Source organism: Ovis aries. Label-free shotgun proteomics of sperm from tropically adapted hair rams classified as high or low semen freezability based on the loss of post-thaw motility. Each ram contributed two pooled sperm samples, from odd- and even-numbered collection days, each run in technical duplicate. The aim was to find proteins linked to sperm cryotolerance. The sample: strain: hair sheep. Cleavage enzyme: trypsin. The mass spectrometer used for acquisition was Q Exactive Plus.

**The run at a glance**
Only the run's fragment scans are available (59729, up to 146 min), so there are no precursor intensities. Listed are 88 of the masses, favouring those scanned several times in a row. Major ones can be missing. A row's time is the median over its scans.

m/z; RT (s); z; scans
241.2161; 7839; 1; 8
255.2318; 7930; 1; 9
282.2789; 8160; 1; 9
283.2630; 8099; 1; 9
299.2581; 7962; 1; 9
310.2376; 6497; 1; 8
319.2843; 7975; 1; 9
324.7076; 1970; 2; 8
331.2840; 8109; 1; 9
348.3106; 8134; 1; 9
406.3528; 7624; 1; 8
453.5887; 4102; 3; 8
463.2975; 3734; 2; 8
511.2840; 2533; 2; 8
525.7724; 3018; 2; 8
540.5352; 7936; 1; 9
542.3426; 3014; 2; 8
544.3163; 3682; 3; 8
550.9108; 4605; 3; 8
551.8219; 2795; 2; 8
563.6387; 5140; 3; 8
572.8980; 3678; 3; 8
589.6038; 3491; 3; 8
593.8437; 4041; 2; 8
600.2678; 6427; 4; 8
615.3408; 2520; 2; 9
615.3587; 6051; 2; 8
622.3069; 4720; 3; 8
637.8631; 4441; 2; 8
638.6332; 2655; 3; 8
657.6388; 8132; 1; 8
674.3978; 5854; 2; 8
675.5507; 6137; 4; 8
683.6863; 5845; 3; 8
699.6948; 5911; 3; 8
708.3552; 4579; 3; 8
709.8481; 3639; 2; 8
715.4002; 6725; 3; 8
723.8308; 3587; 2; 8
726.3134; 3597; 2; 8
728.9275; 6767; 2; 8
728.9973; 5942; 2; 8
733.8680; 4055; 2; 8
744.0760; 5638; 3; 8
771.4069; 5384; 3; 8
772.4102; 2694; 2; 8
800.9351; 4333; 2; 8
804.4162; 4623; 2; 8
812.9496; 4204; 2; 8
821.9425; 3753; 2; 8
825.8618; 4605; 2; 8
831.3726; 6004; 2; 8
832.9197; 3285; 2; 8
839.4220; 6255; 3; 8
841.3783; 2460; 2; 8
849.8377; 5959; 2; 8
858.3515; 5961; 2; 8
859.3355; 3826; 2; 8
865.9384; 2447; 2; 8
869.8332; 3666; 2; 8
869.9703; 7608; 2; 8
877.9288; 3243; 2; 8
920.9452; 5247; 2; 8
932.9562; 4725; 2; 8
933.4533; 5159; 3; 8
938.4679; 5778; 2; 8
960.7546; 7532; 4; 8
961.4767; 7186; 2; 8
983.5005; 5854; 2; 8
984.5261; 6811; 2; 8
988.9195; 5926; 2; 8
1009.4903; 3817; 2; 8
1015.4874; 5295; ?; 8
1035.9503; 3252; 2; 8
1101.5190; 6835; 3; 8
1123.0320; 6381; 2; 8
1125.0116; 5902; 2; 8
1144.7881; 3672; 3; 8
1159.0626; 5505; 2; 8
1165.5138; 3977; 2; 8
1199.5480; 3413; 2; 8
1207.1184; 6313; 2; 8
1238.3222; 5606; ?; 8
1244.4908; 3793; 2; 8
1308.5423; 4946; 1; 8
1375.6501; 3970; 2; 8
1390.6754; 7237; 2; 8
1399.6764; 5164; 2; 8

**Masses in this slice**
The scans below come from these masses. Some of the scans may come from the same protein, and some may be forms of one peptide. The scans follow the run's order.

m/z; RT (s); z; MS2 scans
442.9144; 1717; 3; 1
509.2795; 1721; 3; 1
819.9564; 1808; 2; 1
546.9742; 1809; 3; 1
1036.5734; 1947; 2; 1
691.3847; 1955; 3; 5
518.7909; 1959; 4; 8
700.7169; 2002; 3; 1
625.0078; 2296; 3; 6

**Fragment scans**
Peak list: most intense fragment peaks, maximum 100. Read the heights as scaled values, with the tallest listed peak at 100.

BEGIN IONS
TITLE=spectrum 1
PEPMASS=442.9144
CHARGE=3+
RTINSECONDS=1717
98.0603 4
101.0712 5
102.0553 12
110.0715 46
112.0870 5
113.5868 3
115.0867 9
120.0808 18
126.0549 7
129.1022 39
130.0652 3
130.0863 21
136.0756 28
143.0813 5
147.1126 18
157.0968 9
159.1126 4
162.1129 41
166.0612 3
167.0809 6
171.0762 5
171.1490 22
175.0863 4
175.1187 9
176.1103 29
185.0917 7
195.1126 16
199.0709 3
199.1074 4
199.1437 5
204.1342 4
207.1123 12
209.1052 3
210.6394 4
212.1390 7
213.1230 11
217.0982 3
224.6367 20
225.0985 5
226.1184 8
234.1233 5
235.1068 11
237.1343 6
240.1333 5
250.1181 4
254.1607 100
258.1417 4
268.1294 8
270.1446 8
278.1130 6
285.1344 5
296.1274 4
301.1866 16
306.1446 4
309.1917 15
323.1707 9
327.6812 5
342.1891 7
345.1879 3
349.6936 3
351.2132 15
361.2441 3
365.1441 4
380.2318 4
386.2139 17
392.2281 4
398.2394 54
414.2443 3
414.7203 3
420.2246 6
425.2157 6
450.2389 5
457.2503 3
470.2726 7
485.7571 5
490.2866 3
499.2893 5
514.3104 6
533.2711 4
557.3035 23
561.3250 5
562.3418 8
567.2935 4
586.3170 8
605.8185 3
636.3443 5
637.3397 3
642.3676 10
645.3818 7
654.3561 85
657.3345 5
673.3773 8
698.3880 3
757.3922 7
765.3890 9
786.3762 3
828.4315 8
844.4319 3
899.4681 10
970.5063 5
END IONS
Peak identities:
y1-H2O	98.0603
imm(Q)	101.0712
imm(R-NH3)	112.0870
b3^2+	176.1103
y2-H2O	195.1126
y2	213.1230
b4^2+	224.6367
b2-NH3	237.1343
b2	254.1607
internal PPQ	323.1707
y6^2+	327.6812
internal STR	345.1879
b3	351.2132
b8-H2O^2+	420.2246
y4	470.2726
y5	557.3035
y6-H2O	636.3443
a6	645.3818
y6	654.3561
b6	673.3773
y7-NH3	765.3890
Sequence: RPPPPQPSTRPP
Match probability: 0.99

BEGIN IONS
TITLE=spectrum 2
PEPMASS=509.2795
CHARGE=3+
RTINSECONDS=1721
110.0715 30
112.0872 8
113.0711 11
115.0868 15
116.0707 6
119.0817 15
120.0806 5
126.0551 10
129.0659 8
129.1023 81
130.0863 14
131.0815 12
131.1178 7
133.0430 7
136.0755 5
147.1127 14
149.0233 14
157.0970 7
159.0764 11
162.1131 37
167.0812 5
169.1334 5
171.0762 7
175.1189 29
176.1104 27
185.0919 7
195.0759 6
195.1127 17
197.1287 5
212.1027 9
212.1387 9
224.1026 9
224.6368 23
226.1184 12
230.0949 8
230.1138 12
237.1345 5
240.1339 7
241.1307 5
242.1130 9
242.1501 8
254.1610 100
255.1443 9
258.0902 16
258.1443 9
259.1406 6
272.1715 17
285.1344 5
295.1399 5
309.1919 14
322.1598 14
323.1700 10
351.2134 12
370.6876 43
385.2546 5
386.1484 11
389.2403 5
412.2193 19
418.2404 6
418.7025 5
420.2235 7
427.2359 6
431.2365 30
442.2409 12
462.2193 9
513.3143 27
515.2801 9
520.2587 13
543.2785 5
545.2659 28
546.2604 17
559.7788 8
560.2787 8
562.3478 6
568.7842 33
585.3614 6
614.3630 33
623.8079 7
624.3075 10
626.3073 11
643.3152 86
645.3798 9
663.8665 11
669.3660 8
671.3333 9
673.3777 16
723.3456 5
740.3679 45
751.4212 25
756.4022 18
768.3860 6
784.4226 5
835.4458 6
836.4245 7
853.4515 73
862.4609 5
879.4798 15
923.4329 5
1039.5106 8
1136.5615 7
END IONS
Against scan 1, the neutral mass is about 199.10 Da heavier. The peaks in common include scan 1's b2, b3, b3^2+, b4^2+ and b6. Shifted by that mass: scan 1's y2 to 412.2193 (y4 here), y4 to 669.3660 (y6 here), y5 to 756.4022 (y7 here), y6 to 853.4515 (y8 here).
Peak identities:
imm(R-NH3)	112.0872
b3^2+	176.1104
b4^2+	224.6368
b2-NH3	237.1345
b2	254.1610
internal PPQ	323.1700
b3	351.2134
y4	412.2193
internal PPPQ	420.2235
b4-NH3	431.2365
internal PSTR	442.2409
a6	645.3798
y6	669.3660
b6	673.3777
y7	756.4022
y8-H2O	835.4458
y8-NH3	836.4245
y8	853.4515
Sequence: RPPPPQPSTRPPQA
Match probability: 0.99

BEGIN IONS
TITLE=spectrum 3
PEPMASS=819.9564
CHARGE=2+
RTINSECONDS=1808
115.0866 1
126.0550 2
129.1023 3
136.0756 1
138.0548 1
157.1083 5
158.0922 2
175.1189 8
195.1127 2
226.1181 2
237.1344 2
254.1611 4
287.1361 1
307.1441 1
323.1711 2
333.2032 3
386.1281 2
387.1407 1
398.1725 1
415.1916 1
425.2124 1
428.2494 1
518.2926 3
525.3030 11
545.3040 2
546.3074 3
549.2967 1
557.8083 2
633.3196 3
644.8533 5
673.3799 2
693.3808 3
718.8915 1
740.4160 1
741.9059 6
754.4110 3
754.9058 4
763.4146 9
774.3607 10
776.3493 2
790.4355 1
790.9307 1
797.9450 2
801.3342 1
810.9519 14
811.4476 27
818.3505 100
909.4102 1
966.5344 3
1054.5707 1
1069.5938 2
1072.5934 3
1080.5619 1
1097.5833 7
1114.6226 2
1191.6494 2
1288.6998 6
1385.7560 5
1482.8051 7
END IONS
Relative to scan 2, this peptide measures about 113.08 Da heavier. Shared peaks include scan 2's b2 and b6. Shifted by that mass: scan 2's y4 to 525.3030 (y5 here), y8 to 966.5344 (y9 here).
Peak identities:
b2-NH3	237.1344
b2	254.1611
internal PPQ	323.1711
b3-H2O	333.2032
y4	428.2494
y5	525.3030
b10-NH3^2+	549.2967
b10^2+	557.8083
y12^2+	644.8533
b6	673.3799
y13^2+	693.3808
b13^2+	718.8915
y14^2+	741.9059
b14^2+	754.4110
b14^2+ M+1	754.9058
prec-H2O^2+	810.9519
prec-NH3^2+	811.4476
y9	966.5344
b10-NH3	1097.5833
y11	1191.6494
y12	1288.6998
y13	1385.7560
y14	1482.8051
Sequence: RPPPPQPSTRPPQAL
Match probability: 0.99

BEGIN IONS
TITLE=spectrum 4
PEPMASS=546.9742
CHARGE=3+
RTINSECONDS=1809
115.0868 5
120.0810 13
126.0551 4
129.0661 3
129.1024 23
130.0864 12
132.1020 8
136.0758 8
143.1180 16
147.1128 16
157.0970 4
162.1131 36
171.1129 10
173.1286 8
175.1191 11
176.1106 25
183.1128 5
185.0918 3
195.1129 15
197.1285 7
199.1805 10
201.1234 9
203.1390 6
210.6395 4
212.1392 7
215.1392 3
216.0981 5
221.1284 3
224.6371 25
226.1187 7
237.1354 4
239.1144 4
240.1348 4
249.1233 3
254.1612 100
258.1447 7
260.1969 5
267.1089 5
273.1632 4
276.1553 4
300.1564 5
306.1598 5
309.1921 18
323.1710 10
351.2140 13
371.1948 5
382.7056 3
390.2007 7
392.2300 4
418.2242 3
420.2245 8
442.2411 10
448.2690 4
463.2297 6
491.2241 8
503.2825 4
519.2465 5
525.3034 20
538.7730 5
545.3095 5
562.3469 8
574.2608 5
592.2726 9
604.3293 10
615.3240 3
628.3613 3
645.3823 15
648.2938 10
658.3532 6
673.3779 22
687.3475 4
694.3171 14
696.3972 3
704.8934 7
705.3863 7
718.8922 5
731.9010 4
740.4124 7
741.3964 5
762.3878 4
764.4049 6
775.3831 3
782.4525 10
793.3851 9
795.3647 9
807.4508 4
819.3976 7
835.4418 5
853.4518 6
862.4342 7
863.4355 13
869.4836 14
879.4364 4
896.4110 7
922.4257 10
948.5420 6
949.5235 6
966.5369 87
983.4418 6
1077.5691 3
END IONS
Same neutral mass as scan 3, in a different charge state and at about the same time. Recurring here: that scan's b2, b6, b13^2+, y5 and y9.
Peak identities:
y1	132.1020
b3^2+	176.1106
y2	203.1390
b4^2+	224.6371
b2-NH3	237.1354
b2	254.1612
b5^2+	273.1632
internal PPQ	323.1710
b3	351.2140
internal PPPQ	420.2245
internal PSTR	442.2411
b4	448.2690
y5	525.3034
a6	645.3823
b6	673.3779
b13^2+	718.8922
y7	782.4525
y8	869.4836
y9	966.5369
y10-NH3	1077.5691
Sequence: RPPPPQPSTRPPQAL
Match probability: 0.99

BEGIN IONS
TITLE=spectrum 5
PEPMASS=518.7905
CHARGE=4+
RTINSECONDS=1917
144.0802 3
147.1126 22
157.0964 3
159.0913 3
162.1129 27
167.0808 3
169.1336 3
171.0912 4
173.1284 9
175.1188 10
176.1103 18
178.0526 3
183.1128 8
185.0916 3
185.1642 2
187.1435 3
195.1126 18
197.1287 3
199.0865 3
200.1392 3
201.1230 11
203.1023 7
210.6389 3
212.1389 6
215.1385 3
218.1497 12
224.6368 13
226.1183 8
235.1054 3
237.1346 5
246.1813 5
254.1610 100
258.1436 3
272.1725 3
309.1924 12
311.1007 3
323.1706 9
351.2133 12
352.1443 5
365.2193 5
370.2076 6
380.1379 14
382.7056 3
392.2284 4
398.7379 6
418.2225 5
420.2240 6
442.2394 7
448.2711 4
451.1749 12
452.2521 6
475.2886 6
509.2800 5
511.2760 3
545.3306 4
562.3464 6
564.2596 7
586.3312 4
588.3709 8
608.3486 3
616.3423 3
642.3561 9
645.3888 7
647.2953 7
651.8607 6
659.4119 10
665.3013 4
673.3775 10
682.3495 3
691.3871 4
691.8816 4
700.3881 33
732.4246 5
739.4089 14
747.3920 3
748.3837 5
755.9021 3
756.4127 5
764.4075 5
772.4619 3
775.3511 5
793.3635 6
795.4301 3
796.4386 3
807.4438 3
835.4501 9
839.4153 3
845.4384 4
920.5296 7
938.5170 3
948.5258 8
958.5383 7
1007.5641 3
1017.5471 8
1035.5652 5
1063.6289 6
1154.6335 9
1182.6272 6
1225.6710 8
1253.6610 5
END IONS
Compared with scan 4, the neutral mass is about 433.23 Da heavier. Recurring here: that scan's b2, b3, b3^2+, b4, b4^2+ and b6. Shifted by that mass: scan 4's y5 to 958.5383 (y9 here).
Peak identities:
y1	147.1126
internal PS-CO	157.0964
internal PS-H2O	167.0808
b3^2+	176.1103
y3^2+	183.1128
internal PS	185.0916
internal PP	195.1126
y2-H2O	200.1392
y2-NH3	201.1230
y2	218.1497
b4^2+	224.6368
internal PQ	226.1183
internal SF	235.1054
b2-NH3	237.1346
b2	254.1610
internal PPQ	323.1706
b3	351.2133
y3	365.2193
internal PPPQ	420.2240
internal PSTR	442.2394
b4	448.2711
y4	452.2521
y11^2+	608.3486
y12^2+	651.8607
b6	673.3775
y13-H2O^2+	691.3871
y13^2+	700.3881
y14-NH3^2+	755.9021
y9	958.5383
Sequence: RPPPPQPSTRPPQALSFAK
Match probability: 0.99

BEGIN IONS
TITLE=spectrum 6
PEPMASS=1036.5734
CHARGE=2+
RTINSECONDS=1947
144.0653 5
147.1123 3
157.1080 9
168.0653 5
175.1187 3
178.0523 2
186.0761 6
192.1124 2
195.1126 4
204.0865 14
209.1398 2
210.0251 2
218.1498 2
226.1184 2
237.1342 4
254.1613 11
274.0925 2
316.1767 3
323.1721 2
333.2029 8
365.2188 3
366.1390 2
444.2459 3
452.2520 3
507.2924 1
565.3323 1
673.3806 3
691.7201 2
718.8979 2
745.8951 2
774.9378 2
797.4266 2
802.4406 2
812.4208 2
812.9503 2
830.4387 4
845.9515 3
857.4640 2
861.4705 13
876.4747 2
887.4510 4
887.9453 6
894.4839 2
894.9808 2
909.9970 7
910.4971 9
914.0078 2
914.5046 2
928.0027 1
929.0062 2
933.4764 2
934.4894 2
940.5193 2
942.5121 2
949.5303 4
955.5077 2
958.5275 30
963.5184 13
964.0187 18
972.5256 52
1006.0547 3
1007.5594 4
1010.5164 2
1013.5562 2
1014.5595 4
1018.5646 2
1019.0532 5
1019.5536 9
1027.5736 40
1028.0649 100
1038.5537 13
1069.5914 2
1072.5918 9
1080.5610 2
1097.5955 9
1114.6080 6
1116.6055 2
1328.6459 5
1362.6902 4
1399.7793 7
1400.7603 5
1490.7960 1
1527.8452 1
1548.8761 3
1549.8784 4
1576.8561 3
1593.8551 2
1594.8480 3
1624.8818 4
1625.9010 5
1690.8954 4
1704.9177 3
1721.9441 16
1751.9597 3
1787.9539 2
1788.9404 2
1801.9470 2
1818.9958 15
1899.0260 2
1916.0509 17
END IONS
The same neutral mass as scan 5, at another charge. Recurring here: scan 5's b2, b6, y1, y2, y3 and y4.
Peak identities:
y1	147.1123
internal PP	195.1126
y2	218.1498
internal PQ	226.1184
b2-NH3	237.1342
b2	254.1613
internal PPQ	323.1721
b3-H2O	333.2029
y3	365.2188
y4	452.2520
internal PPQAL	507.2924
y5	565.3323
b6	673.3806
b13^2+	718.8979
b14-NH3^2+	745.8951
b15-NH3^2+	802.4406
y15^2+	812.9503
b16-NH3^2+	845.9515
b8	857.4640
y8	861.4705
y17^2+	909.9970
y17^2+ M+1	910.4971
b17^2+	928.0027
y9-H2O	940.5193
y18-H2O^2+	949.5303
b9	958.5275
b18^2+	963.5184
b18^2+ M+1	964.0187
prec-H2O^2+	1027.5736
prec-NH3^2+	1028.0649
b10-NH3	1097.5955
b10	1114.6080
y13	1399.7793
b14-NH3	1490.7960
y14	1527.8452
y15	1624.8818
b16-NH3	1690.8954
y16-NH3	1704.9177
y16	1721.9441
y17-NH3	1801.9470
y17	1818.9958
y18-NH3	1899.0260
y18	1916.0509
Sequence: RPPPPQPSTRPPQALSFAK
Match probability: 0.99

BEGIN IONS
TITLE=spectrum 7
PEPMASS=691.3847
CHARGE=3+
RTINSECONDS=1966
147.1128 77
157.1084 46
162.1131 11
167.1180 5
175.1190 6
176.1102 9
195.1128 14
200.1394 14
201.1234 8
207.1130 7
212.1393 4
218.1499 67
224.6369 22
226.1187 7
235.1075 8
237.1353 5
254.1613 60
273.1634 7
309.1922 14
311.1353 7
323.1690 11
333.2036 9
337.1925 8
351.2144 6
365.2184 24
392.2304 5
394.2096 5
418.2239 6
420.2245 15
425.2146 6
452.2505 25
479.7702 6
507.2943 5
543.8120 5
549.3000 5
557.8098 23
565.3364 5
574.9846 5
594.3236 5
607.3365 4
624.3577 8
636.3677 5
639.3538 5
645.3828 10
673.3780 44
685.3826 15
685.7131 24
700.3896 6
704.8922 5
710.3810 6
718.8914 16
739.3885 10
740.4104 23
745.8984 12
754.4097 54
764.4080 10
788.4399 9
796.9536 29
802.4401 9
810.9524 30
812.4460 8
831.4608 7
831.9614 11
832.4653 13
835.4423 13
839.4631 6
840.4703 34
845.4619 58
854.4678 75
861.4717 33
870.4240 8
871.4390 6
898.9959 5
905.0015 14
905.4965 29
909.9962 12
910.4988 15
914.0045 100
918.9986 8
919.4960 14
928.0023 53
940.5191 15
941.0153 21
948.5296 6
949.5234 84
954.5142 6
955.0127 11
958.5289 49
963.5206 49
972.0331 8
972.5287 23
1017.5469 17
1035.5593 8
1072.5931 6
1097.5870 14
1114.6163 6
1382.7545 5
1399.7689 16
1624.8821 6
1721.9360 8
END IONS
Same neutral mass as scan 6, at another charge and at about the same time. Shared peaks include that scan's y2, y3, y4, y5, y13, y15, y16 and y17^2+.
Peak identities:
y1	147.1128
internal PP-CO	167.1180
b3^2+	176.1102
internal PP	195.1128
y2-H2O	200.1394
y2-NH3	201.1234
internal SF-CO	207.1130
y2	218.1499
b4^2+	224.6369
internal PQ	226.1187
internal SF	235.1075
b2-NH3	237.1353
b2	254.1613
b5^2+	273.1634
internal PPQ	323.1690
b3-H2O	333.2036
b6^2+	337.1925
b3	351.2144
y3	365.2184
internal PPQA	394.2096
internal PPPQ	420.2245
y4	452.2505
y9^2+	479.7702
internal PPQAL	507.2943
b10-NH3^2+	549.3000
b10^2+	557.8098
y5	565.3364
internal PPQALS	594.3236
y6	636.3677
y18^3+	639.3538
a6	645.3828
b6	673.3780
prec-H2O^3+	685.3826
prec-NH3^3+	685.7131
y13^2+	700.3896
b13-NH3^2+	710.3810
b13^2+	718.8914
b14-NH3^2+	745.8984
b14^2+	754.4097
b15-NH3^2+	802.4401
b15^2+	810.9524
b16-H2O^2+	845.4619
b16^2+	854.4678
y17^2+	909.9962
y17^2+ M+1	910.4988
b17-H2O^2+	918.9986
b17-NH3^2+	919.4960
b17^2+	928.0023
y9-H2O	940.5191
y18-H2O^2+	949.5234
b18-H2O^2+	954.5142
b18-NH3^2+	955.0127
b18^2+	963.5206
b10-NH3	1097.5870
b10	1114.6163
y13-NH3	1382.7545
y13	1399.7689
y15	1624.8821
y16	1721.9360
Sequence: RPPPPQPSTRPPQALSFAK
Match probability: 0.99

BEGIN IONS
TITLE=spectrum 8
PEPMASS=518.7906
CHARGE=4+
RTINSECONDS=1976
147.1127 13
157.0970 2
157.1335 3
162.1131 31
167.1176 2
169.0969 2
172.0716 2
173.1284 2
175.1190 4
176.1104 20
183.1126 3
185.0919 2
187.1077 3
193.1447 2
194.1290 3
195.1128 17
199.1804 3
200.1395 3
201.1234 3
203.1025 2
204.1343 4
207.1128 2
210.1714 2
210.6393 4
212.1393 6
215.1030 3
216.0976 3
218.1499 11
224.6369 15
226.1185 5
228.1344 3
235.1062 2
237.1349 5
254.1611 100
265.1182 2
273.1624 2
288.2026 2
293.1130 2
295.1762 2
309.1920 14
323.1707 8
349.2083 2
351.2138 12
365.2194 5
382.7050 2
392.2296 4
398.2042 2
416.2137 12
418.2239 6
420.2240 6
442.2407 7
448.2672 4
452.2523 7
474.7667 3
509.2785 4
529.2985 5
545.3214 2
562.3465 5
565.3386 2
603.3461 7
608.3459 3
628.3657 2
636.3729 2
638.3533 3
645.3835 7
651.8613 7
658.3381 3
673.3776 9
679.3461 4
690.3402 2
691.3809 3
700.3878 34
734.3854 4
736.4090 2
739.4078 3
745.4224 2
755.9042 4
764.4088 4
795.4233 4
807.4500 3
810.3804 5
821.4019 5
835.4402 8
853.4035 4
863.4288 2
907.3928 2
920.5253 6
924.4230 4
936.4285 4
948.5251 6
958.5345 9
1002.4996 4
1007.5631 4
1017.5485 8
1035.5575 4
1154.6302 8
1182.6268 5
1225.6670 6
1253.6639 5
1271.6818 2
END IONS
The same precursor as scan 5. Shared peaks include that scan's y2, y3, y3^2+, y4, y9, y11^2+, y12^2+ and y13^2+.
Peak identities:
y1	147.1127
internal PS-CO	157.0970
internal PP-CO	167.1176
b3^2+	176.1104
y3^2+	183.1126
internal PS	185.0919
internal PP	195.1128
y2-H2O	200.1395
y2-NH3	201.1234
internal SF-CO	207.1128
y2	218.1499
b4^2+	224.6369
internal PQ	226.1185
internal SF	235.1062
b2-NH3	237.1349
b2	254.1611
b5^2+	273.1624
internal PPQ	323.1707
b3	351.2138
y3	365.2194
internal PPPQ	420.2240
internal PSTR	442.2407
b4	448.2672
y4	452.2523
b5	545.3214
y5	565.3386
y11^2+	608.3459
y6	636.3729
a6	645.3835
y12^2+	651.8613
b6	673.3776
y13-H2O^2+	691.3809
y13^2+	700.3878
y14-NH3^2+	755.9042
y9	958.5345
Sequence: RPPPPQPSTRPPQALSFAK
Match probability: 0.99

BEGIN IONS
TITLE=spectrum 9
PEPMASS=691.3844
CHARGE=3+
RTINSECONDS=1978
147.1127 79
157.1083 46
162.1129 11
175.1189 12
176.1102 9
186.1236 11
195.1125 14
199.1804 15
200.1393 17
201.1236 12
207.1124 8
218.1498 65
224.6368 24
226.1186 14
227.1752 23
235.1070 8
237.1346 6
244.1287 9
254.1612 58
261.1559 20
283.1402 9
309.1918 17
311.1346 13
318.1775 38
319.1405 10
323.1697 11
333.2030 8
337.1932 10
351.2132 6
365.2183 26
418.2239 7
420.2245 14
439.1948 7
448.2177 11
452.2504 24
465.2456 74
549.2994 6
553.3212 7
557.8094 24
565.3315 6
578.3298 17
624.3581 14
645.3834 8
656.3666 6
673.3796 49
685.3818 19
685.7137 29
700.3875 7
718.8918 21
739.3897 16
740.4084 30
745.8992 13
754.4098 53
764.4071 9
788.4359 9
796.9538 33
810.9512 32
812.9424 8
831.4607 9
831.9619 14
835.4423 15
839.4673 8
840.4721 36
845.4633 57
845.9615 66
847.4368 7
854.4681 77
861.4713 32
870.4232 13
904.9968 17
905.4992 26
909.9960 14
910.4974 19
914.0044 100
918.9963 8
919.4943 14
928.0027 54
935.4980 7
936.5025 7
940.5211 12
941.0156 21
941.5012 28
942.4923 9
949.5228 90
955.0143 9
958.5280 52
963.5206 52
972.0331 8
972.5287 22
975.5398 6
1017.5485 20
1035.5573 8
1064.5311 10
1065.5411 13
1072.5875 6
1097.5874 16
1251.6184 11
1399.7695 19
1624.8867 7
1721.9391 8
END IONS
The same neutral mass as scan 6, at another charge. Shared peaks include scan 6's y3, y4, y5, y13, y15, y15^2+, y16 and y17^2+.
Peak identities:
y1	147.1127
b3^2+	176.1102
internal PP	195.1125
y2-H2O	200.1393
y2-NH3	201.1236
internal SF-CO	207.1124
y2	218.1498
b4^2+	224.6368
internal PQ	226.1186
internal SF	235.1070
b2-NH3	237.1346
b2	254.1612
internal PPQ	323.1697
b3-H2O	333.2030
b6^2+	337.1932
b3	351.2132
y3	365.2183
internal PPPQ	420.2245
y4	452.2504
b10-NH3^2+	549.2994
b10^2+	557.8094
y5	565.3315
a6	645.3834
b6	673.3796
prec-H2O^3+	685.3818
prec-NH3^3+	685.7137
y13^2+	700.3875
b13^2+	718.8918
b14-NH3^2+	745.8992
b14^2+	754.4098
b15^2+	810.9512
y15^2+	812.9424
b16-H2O^2+	845.4633
b16-NH3^2+	845.9615
b16^2+	854.4681
y17^2+	909.9960
y17^2+ M+1	910.4974
b17-H2O^2+	918.9963
b17-NH3^2+	919.4943
b17^2+	928.0027
y9-H2O	940.5211
y18-H2O^2+	949.5228
b18-NH3^2+	955.0143
b18^2+	963.5206
b10-NH3	1097.5874
y13	1399.7695
y15	1624.8867
y16	1721.9391
Sequence: RPPPPQPSTRPPQALSFAK
Match probability: 0.99

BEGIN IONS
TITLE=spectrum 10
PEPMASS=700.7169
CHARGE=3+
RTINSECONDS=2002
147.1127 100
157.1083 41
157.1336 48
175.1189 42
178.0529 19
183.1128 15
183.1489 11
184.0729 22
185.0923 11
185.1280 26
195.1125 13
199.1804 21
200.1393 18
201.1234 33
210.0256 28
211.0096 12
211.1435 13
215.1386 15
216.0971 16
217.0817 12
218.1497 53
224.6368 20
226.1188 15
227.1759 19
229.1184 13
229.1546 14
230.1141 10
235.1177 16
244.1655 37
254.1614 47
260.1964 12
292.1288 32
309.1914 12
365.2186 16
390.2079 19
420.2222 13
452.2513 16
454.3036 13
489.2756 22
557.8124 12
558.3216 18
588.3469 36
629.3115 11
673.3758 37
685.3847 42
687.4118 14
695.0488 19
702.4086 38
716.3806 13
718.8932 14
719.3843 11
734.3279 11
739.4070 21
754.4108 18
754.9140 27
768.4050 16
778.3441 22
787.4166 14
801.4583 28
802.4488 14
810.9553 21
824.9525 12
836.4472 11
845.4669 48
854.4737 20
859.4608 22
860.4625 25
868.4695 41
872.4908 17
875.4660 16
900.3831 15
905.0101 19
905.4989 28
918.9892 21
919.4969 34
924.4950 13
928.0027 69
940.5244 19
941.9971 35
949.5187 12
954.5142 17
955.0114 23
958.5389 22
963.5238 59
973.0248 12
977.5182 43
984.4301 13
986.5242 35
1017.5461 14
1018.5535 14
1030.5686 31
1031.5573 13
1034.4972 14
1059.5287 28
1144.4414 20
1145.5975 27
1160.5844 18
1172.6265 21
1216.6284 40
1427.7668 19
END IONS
Peak identities: none
Sequence: no confident match

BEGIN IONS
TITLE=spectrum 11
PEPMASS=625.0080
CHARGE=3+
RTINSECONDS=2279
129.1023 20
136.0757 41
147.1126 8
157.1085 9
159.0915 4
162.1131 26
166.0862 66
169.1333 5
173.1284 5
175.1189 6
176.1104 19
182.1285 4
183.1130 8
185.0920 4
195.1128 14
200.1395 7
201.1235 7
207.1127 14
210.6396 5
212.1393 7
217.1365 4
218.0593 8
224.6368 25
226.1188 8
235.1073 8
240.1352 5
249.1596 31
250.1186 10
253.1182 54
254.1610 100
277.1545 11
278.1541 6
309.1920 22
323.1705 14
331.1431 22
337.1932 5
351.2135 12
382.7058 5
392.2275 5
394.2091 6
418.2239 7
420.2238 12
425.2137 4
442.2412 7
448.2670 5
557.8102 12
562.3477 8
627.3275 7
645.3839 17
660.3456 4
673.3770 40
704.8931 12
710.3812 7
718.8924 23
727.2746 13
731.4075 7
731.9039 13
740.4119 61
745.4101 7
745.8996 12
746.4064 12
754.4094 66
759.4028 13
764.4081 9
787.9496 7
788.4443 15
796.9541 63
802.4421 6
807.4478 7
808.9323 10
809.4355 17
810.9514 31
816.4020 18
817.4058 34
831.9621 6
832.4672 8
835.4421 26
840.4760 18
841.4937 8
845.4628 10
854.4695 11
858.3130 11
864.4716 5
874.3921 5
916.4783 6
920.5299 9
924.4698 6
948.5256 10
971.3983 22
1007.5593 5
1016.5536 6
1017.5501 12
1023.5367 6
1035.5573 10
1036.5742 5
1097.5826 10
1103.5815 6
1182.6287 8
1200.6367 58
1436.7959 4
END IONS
Compared with scan 9, the neutral mass is about 199.13 Da lighter. The peaks in common include that scan's b4^2+, b6, b6^2+, b10^2+, b13^2+, b14^2+, b15^2+ and b16^2+. Shifted by that mass: that scan's y3 to 166.0862 (y1 here), y4 to 253.1182 (y2 here), y13 to 1200.6367 (y11 here).
Peak identities:
y1	166.0862
internal LS-CO	173.1284
b3^2+	176.1104
internal LS-H2O	183.1130
internal PS	185.0920
internal PP	195.1128
internal LS	201.1235
b4^2+	224.6368
internal PQ	226.1188
y2-H2O	235.1073
y2	253.1182
b2	254.1610
internal PPQ	323.1705
b6^2+	337.1932
b3	351.2135
internal PPQA	394.2091
internal PPPQ	420.2238
internal PSTR	442.2412
b4	448.2670
b10^2+	557.8102
a6	645.3839
b6	673.3770
b13-NH3^2+	710.3812
b13^2+	718.8924
b14-H2O^2+	745.4101
b14-NH3^2+	745.8996
b14-NH3^2+ M+1	746.4064
b14^2+	754.4094
y7	759.4028
b15-NH3^2+	802.4421
b15^2+	810.9514
b16-H2O^2+	845.4628
b16^2+	854.4695
y9	1016.5536
b10-NH3	1097.5826
y10	1103.5815
y11-H2O	1182.6287
y11	1200.6367
Sequence: RPPPPQPSTRPPQALSF
Match probability: 0.99

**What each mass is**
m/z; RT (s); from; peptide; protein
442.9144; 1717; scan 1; RPPPPQPSTRPP; Acrosin (A0A836D4Z8)
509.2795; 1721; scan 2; RPPPPQPSTRPPQA; Acrosin (A0A836D4Z8)
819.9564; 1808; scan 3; RPPPPQPSTRPPQAL; Acrosin (A0A836D4Z8)
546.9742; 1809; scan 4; RPPPPQPSTRPPQAL; Acrosin (A0A836D4Z8)
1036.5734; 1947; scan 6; RPPPPQPSTRPPQALSFAK; Acrosin (A0A836D4Z8)
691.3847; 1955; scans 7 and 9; RPPPPQPSTRPPQALSFAK; Acrosin (A0A836D4Z8)
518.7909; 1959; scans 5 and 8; RPPPPQPSTRPPQALSFAK; Acrosin (A0A836D4Z8)
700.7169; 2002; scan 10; not assigned; -
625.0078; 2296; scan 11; RPPPPQPSTRPPQALSF; Acrosin (A0A836D4Z8)

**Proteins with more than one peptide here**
- Scans 1, 2, 3, 4, 5, 6, 7, 8, 9 and 11: 5 peptides of Acrosin (JEQ12_015287, A0A836D4Z8). These scans cover residues 354-372 of its 406 residues.